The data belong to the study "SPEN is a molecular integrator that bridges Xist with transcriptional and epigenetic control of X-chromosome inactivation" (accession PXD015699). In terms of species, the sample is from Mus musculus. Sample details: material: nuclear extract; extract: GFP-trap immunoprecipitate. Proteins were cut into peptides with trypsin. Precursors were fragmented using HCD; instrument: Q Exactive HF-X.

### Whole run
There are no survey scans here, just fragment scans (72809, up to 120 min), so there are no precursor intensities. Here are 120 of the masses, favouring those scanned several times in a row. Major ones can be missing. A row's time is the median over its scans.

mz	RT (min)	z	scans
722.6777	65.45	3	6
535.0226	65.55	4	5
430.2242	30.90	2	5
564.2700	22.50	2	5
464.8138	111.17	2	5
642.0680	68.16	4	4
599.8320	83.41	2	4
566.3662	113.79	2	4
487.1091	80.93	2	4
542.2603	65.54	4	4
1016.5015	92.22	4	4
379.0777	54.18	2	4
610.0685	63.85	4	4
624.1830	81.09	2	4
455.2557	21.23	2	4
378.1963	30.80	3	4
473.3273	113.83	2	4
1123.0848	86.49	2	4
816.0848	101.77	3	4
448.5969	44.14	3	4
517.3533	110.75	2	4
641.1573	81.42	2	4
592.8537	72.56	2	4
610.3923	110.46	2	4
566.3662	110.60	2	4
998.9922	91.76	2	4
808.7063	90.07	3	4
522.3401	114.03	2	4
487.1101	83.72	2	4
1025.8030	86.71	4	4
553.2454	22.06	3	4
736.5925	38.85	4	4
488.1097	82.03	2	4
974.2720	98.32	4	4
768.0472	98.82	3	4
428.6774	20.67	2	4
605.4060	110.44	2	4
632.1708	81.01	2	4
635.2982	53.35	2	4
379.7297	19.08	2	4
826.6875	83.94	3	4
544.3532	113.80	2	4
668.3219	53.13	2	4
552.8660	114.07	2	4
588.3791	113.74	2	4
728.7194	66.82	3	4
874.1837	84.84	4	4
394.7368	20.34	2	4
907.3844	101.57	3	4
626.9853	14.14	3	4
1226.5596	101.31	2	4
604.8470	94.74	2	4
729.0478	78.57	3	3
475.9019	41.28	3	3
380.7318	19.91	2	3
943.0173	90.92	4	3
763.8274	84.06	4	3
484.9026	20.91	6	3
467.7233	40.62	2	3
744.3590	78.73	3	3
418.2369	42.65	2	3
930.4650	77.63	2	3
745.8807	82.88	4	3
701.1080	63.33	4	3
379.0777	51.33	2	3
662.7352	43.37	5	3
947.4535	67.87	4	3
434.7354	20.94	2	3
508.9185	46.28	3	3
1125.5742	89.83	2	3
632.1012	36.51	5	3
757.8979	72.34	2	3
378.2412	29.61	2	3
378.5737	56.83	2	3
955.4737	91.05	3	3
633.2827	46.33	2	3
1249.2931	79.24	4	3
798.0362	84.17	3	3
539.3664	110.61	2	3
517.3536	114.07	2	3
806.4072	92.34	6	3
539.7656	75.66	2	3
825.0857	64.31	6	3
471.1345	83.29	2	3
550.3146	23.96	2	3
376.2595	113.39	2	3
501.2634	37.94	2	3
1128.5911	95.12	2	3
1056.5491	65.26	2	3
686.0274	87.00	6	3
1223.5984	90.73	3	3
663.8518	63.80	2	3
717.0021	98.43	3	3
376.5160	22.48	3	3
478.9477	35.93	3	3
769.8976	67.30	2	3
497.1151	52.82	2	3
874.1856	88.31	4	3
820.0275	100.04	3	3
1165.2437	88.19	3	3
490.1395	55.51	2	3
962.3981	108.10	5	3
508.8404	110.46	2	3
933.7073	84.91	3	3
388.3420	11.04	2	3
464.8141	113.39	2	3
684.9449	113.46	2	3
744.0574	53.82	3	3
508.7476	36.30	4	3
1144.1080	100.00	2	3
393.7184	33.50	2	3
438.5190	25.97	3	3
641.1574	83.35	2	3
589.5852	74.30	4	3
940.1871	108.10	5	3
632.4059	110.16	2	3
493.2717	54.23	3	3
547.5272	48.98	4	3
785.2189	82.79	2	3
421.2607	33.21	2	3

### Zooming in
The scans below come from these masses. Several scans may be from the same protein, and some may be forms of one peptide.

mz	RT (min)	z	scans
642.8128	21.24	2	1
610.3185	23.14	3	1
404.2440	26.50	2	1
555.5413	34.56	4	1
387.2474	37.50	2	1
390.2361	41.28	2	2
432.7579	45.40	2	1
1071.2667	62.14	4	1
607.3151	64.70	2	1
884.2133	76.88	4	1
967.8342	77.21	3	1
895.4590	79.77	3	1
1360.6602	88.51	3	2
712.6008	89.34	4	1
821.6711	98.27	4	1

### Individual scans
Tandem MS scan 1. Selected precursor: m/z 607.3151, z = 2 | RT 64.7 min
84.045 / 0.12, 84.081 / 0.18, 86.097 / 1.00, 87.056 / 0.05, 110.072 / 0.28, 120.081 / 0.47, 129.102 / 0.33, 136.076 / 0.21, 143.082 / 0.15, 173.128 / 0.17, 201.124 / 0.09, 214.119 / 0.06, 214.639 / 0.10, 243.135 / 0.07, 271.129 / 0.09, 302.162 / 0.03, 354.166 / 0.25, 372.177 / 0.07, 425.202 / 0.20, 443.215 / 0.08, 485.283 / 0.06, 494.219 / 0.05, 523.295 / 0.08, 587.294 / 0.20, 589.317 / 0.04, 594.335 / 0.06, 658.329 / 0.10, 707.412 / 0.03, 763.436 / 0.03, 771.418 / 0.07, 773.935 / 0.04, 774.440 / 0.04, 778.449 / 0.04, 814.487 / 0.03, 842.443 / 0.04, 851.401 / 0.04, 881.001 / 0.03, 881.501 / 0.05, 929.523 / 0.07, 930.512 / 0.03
Matched peaks: -
Proposed sequence: no reliable match

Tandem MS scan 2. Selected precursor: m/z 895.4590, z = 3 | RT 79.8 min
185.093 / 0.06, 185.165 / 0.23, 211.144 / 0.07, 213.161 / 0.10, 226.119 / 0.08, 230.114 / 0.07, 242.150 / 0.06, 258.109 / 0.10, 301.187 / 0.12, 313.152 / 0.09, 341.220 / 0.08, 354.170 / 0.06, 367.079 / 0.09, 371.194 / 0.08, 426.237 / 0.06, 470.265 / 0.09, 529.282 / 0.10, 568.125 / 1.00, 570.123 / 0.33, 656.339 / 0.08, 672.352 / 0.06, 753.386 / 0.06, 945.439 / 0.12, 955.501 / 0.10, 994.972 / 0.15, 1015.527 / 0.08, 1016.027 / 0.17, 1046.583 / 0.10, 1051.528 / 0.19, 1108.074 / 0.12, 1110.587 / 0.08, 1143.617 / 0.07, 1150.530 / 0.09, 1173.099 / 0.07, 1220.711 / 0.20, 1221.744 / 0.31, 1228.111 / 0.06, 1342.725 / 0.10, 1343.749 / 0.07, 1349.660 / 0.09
Matched peaks: y10 = 1150.530 | y12 = 1349.660 | y16++ = 945.439 | y17++ = 994.972 | y18++ = 1051.528 | y19++ = 1108.074 | b2 = 213.161 | b3 = 341.220 | b4 = 470.265 | y21-NH3++ = 1228.111 | a2 = 185.165 | internal-IQE = 371.194
Proposed sequence: VIQELLVDYYVKAQDTNLTSEDK 90%
Protein: HAUS augmin-like complex subunit 4 (Haus4, Q8BFT2)
Likely co-fragmented peptide: TQQLNAPIPAPLPSQLPAPSSQPAQPALHVPMPGK, charge 4, m/z 895.48; its peaks: b2 = 230.114 | y3 = 301.187 | y5 = 529.282 | b6 = 656.339 | y10 = 1046.583

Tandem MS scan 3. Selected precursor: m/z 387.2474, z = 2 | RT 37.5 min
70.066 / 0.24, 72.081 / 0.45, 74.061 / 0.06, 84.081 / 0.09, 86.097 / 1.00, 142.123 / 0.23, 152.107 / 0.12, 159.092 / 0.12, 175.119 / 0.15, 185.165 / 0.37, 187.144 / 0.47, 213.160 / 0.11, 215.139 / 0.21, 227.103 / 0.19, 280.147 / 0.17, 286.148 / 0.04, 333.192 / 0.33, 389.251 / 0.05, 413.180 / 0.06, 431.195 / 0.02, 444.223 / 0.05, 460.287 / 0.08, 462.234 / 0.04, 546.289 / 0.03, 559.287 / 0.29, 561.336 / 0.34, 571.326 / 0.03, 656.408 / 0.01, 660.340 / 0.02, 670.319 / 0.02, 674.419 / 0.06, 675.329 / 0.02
Matched peaks: y1 = 175.119 | y3 = 389.251 | y4 = 460.287 | y5 = 561.336 | y6 = 674.419 | b2 = 213.160 | y6-H2O = 656.408 | a2 = 185.165 | internal-LT-CO = 187.144 | internal-LT = 215.139 | immonium V = 72.081 | immonium T = 74.061 | immonium L/I = 86.097
Proposed sequence: VLTALTR 99%
Protein: Maternal embryonic leucine zipper kinase (Melk, Q61846)

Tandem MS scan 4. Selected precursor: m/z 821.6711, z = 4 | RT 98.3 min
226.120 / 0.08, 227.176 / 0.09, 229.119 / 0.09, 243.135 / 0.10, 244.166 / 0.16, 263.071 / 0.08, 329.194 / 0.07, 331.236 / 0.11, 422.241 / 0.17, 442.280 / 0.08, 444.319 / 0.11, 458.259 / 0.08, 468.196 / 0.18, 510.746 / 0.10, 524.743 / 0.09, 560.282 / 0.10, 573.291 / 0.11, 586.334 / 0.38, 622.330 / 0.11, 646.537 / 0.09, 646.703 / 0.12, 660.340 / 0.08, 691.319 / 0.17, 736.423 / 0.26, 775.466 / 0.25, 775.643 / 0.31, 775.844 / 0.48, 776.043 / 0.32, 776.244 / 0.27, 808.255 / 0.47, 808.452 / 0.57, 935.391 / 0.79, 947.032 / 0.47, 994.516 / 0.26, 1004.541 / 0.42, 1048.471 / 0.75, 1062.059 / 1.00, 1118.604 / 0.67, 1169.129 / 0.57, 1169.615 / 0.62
Matched peaks: y3 = 331.236 | y4 = 444.319 | y13++ = 736.423 | y18++ = 1062.059 | y19++ = 1118.604 | b5 = 560.282 | b6 = 691.319 | b8 = 935.391 | b8++ = 468.196 | b9 = 1048.471 | b9++ = 524.743
Proposed sequence: SSRQTMEDLISSWQYDHLTATYLLLLAK 90%
Protein: Maternal embryonic leucine zipper kinase (Melk, Q61846)

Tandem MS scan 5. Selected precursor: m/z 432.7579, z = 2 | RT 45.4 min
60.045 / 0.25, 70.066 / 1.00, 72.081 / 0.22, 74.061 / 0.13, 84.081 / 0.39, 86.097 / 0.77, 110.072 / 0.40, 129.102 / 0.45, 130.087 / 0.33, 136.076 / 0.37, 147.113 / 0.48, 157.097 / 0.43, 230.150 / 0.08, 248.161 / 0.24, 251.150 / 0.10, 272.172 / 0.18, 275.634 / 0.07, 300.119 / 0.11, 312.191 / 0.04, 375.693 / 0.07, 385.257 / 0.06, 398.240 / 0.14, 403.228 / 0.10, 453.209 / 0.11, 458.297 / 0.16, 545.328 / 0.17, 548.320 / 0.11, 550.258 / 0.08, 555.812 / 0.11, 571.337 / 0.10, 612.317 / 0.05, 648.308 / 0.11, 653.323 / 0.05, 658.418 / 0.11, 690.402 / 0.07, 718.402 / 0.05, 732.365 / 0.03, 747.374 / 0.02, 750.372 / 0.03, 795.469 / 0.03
Matched peaks: -
Proposed sequence: unknown

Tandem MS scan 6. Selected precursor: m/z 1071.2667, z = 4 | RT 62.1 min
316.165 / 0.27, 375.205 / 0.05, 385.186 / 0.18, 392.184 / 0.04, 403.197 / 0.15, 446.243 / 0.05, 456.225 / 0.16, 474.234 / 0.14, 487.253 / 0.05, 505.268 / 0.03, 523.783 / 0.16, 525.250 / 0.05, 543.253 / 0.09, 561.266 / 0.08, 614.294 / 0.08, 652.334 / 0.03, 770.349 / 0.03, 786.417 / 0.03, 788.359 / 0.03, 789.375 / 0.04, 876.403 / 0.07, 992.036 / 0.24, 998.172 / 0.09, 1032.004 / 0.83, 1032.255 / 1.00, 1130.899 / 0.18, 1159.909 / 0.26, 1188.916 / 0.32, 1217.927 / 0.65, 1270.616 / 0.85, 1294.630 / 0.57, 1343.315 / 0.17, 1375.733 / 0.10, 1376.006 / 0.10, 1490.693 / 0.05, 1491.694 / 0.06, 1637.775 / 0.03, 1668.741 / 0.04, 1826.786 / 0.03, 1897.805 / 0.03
Matched peaks: y8++ = 523.783 | y13++ = 786.417 | y16++ = 992.036 | y26+++ = 998.172 | b4 = 403.197 | b5 = 474.234 | b6 = 561.266 | y4-NH3 = 487.253 | b4-H2O = 385.186 | b5-H2O = 456.225 | b6-H2O = 543.253 | b7-H2O = 614.294 | b9-H2O = 788.359 | a4 = 375.205
Proposed sequence: SAPFASASSSAYYGGYSRPYGGDKPWPSLLDKEREESLR 60%
Protein: NF-kappa-B-activating protein (Nkap, Q9D0F4), if the peptide is right

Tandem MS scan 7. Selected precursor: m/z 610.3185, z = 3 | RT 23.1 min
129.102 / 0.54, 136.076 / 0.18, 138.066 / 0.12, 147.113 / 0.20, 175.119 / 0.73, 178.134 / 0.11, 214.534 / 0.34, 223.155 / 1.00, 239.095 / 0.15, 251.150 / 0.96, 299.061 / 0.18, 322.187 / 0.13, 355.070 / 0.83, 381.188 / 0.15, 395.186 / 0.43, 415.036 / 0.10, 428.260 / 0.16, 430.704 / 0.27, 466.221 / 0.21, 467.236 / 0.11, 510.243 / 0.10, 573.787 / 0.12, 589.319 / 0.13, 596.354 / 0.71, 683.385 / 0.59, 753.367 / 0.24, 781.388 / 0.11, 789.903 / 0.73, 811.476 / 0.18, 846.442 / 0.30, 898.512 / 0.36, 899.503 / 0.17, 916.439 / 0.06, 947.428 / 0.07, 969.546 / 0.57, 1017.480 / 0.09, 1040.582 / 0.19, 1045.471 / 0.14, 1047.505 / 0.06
Matched peaks: y1 = 175.119 | y4 = 428.260 | y6 = 596.354 | y7 = 683.385 | y8 = 811.476 | y9 = 898.512 | y10 = 969.546 | y11 = 1040.582 | y12++ = 589.319 | y16++ = 789.903 | y17++ = 846.442 | b2 = 251.150 | b3 = 322.187 | b7++ = 395.186 | b8++ = 430.704 | b9++ = 466.221 | b11++ = 573.787 | y16-NH3++ = 781.388 | a2 = 223.155
Proposed sequence: HLAESNHAASKSPAPGVR 99%
Protein: Maternal embryonic leucine zipper kinase (Melk, Q61846)

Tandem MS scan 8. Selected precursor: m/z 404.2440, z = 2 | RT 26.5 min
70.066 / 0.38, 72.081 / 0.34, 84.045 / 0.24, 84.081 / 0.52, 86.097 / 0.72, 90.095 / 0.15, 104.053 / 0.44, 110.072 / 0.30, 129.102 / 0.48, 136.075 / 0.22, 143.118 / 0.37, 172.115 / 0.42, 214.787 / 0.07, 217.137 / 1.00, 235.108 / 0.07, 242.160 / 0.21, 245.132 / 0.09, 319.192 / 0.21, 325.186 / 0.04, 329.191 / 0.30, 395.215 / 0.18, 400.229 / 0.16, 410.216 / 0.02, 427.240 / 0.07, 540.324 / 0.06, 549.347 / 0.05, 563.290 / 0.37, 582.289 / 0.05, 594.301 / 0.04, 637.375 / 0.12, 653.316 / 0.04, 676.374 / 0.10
Matched peaks: y2 = 242.160 | y4 = 427.240 | y5 = 540.324 | y6 = 637.375 | y6++ = 319.192 | y4-NH3 = 410.216 | a2 = 143.118 | internal-PLN = 325.186 | immonium P = 70.066 | immonium V = 72.081 | immonium L/I = 86.097
Proposed sequence: AVPLNASK[Label:13C(6)15N(2)] 70%
Protein: Vesicle-associated membrane protein-associated protein A (Vapa, Q9WV55), if the peptide is right

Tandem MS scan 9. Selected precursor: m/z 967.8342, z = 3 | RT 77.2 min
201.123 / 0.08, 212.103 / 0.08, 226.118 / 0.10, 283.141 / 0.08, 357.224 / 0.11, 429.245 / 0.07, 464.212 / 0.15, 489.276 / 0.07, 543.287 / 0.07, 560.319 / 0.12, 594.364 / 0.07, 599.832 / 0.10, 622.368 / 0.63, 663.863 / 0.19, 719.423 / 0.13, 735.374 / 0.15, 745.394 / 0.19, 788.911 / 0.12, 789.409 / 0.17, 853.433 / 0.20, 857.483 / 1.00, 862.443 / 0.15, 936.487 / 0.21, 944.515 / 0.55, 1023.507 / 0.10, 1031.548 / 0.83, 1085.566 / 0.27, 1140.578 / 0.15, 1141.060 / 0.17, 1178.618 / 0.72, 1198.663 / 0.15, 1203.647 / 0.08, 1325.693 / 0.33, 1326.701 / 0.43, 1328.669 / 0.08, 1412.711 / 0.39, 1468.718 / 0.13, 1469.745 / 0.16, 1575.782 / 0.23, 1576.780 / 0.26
Matched peaks: y4 = 489.276 | y5 = 560.319 | y8 = 857.483 | y8++ = 429.245 | y9 = 944.515 | y10 = 1031.548 | y11 = 1178.618 | y12 = 1325.693 | y13 = 1412.711 | y14 = 1575.782 | y21++ = 1140.578 | b2 = 201.123 | b3 = 357.224 | b6 = 622.368 | b7 = 719.423 | b11 = 1085.566 | b11++ = 543.287 | b12 = 1198.663 | b12++ = 599.832 | b13 = 1326.701 | b13++ = 663.863 | b14++ = 745.394 | b15++ = 788.911 | b16++ = 862.443 | b16-H2O++ = 853.433 | internal-PPPGD = 464.212 | b15++ M+1 = 789.409 | y14 M+1 = 1576.780
Proposed sequence: LSRPPAPPPGDLQYSFFSSPSLANSIR 99%
Protein: Transcription factor Gibbin (Ahdc1, Q6PAL7)

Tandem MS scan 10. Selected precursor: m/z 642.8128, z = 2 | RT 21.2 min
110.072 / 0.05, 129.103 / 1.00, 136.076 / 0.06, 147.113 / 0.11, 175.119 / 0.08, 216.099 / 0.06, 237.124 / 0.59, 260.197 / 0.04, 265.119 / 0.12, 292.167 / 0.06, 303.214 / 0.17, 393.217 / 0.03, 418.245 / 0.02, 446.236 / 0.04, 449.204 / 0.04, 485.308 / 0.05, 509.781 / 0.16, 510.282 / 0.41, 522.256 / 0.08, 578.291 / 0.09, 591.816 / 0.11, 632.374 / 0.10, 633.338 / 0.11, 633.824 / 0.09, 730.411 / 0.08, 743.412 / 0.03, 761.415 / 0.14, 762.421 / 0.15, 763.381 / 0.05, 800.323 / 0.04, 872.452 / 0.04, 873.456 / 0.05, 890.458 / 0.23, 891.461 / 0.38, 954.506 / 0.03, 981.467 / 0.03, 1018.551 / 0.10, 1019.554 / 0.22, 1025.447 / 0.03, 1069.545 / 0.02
Matched peaks: y1 = 147.113 | y2 = 260.197 | y4 = 485.308 | y7 = 730.411 | y9 = 954.506 | y10 = 1069.545 | b2 = 216.099 | b8 = 800.323 | b10 = 1025.447 | y1-H2O = 129.103 | immonium H = 110.072
Proposed sequence: NTDSHSASPQLK 90%
Protein: DNA topoisomerase 2-binding protein 1 (Topbp1, Q6ZQF0)

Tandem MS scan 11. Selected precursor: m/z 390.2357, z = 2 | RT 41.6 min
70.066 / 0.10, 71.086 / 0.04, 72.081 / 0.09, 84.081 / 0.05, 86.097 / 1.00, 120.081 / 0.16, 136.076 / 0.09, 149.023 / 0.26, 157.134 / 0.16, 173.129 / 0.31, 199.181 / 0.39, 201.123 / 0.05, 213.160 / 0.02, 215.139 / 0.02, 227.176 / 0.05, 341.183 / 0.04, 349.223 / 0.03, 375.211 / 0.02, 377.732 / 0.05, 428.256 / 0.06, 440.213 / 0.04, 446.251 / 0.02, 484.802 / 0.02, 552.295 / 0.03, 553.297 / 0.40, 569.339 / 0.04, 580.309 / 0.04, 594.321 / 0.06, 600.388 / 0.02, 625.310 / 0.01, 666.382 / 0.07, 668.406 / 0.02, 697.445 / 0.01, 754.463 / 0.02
Matched peaks: -
Proposed sequence: unidentified

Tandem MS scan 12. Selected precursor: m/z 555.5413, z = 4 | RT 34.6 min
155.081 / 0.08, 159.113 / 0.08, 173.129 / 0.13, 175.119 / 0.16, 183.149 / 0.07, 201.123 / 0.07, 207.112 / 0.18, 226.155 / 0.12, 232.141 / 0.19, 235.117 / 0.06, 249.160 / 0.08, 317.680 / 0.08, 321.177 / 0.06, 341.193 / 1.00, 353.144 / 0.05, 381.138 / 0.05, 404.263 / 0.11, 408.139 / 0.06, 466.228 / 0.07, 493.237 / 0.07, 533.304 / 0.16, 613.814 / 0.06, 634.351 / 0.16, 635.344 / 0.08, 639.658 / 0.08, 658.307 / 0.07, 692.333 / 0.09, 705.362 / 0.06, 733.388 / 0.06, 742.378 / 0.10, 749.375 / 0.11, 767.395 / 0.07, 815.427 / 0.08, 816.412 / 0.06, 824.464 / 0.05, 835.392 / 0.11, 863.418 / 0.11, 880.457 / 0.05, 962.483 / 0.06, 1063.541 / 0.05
Matched peaks: y3 = 404.263 | y4 = 533.304 | y5 = 634.351 | y5++ = 317.680 | y6 = 749.375 | y7 = 863.418 | y9 = 1063.541 | y13++ = 742.378 | b18+++ = 639.658 | b4-NH3 = 381.138 | b5-H2O = 493.237 | b8-H2O = 815.427 | b8-NH3 = 816.412 | b12-NH3++ = 613.814
Proposed sequence: QDGPLPKPHSVSLNDTETRK 90%
Protein: Vesicle-associated membrane protein-associated protein A (Vapa, Q9WV55)

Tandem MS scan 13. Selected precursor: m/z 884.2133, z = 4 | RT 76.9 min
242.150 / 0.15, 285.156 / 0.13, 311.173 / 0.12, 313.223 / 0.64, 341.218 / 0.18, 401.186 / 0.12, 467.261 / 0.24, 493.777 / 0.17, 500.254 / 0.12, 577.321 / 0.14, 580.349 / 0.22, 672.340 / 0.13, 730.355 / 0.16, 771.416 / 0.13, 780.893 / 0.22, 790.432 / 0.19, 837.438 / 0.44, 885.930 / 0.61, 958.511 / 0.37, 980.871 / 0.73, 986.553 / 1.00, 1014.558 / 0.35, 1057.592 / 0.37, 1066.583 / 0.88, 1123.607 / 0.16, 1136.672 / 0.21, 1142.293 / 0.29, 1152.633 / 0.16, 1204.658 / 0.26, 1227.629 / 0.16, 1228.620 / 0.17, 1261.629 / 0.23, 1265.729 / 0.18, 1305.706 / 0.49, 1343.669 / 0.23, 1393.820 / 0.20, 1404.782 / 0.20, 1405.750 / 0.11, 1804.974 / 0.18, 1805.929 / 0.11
Matched peaks: y13++ = 780.893 | y14++ = 837.438 | y17++ = 1014.558 | y21++ = 1261.629 | b7 = 771.416 | b11 = 1228.620 | b12 = 1343.669 | b12++ = 672.340 | b25+++ = 958.511 | internal-ALK = 313.223
Proposed sequence: ALESIKELQSEDYLQIITDEEALKIRENDK 90%
Protein: DNA topoisomerase 2-binding protein 1 (Topbp1, Q6ZQF0)

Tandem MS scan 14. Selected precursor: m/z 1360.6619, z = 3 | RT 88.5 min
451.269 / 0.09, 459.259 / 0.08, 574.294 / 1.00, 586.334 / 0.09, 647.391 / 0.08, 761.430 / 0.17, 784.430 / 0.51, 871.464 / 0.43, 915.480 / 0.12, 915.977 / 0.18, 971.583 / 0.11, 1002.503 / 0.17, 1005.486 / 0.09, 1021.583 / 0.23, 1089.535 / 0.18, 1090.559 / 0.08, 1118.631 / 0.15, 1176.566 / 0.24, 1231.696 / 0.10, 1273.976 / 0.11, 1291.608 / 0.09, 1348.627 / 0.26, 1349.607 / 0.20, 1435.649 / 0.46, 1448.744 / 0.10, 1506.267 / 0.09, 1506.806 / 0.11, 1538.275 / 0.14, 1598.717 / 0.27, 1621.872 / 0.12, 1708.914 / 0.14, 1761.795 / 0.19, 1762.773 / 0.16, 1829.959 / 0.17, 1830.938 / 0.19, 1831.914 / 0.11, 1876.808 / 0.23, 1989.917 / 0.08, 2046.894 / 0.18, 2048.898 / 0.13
Matched peaks: y5 = 574.294 | y7 = 784.430 | y8 = 871.464 | y9 = 1002.503 | y10 = 1089.535 | y11 = 1176.566 | y12 = 1291.608 | y13 = 1348.627 | y14 = 1435.649 | y15 = 1598.717 | y16 = 1761.795 | y17 = 1876.808 | y18 = 1989.917 | y19 = 2046.894 | b9 = 1021.583 | b10 = 1118.631 | b11 = 1231.696 | b14 = 1621.872 | b15 = 1708.914 | internal-PKPQ = 451.269 | internal-PKPQPV = 647.391
Proposed sequence: FIPKPQPVNPLFQDSPDLGLDYYSGDSSMSPLPSQSR 99%
Protein: Transcription factor Gibbin (Ahdc1, Q6PAL7)

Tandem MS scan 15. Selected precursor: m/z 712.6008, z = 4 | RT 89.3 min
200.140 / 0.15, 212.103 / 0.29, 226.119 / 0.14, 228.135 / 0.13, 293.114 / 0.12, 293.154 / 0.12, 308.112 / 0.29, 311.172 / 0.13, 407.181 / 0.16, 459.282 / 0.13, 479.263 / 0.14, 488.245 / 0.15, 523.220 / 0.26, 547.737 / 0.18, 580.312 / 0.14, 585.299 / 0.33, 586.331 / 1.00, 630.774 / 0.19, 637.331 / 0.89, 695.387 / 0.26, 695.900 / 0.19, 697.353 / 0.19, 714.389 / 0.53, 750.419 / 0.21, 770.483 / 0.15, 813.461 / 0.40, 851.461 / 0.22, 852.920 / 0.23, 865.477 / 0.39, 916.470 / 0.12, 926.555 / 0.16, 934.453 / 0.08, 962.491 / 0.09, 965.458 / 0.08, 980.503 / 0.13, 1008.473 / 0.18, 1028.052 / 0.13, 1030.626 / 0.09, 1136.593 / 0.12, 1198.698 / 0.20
Matched peaks: y5 = 479.263 | y6 = 580.312 | y7 = 637.331 | y8 = 750.419 | y9 = 851.461 | y10 = 980.503 | b8 = 1008.473 | b11+++ = 488.245 | b13++ = 852.920 | b14++ = 934.453 | y2-H2O = 200.140 | y10-H2O = 962.491
Proposed sequence: MKDYDELLKYYELYETIGTGGFAK 90%
Protein: Maternal embryonic leucine zipper kinase (Melk, Q61846)

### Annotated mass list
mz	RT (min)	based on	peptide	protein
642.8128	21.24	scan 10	NTDSHSASPQLK	Topbp1
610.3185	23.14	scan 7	HLAESNHAASKSPAPGVR	Melk
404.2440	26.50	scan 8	AVPLNASK[Label:13C(6)15N(2)] (uncertain)	Vapa, if the peptide is right
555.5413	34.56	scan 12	QDGPLPKPHSVSLNDTETRK	Vapa
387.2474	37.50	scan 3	VLTALTR	Melk
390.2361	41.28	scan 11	unknown	-
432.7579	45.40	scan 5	unknown	-
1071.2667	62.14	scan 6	SAPFASASSSAYYGGYSRPYGGDKPWPSLLDKEREESLR (uncertain)	Nkap, if the peptide is right
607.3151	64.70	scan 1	unknown	-
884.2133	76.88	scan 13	ALESIKELQSEDYLQIITDEEALKIRENDK	Topbp1
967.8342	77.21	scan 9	LSRPPAPPPGDLQYSFFSSPSLANSIR	Ahdc1
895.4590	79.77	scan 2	VIQELLVDYYVKAQDTNLTSEDK	Haus4
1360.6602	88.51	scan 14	FIPKPQPVNPLFQDSPDLGLDYYSGDSSMSPLPSQSR	Ahdc1
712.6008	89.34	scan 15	MKDYDELLKYYELYETIGTGGFAK	Melk
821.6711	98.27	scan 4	SSRQTMEDLISSWQYDHLTATYLLLLAK	Melk

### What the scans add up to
- Scans 3, 4, 7 and 15: 4 peptides of Maternal embryonic leucine zipper kinase (Melk, Q61846). These scans cover residues 1-24, 296-323, 388-405 and 529-535 of its 643 residues.
- Scans 9 and 14: 2 peptides of Transcription factor Gibbin (Ahdc1, Q6PAL7). These scans cover residues 151-177 and 1288-1324 of its 1594 residues.
- Scans 10 and 13: 2 peptides of DNA topoisomerase 2-binding protein 1 (Topbp1, Q6ZQF0). These scans cover residues 26-55 and 883-894 of its 1515 residues.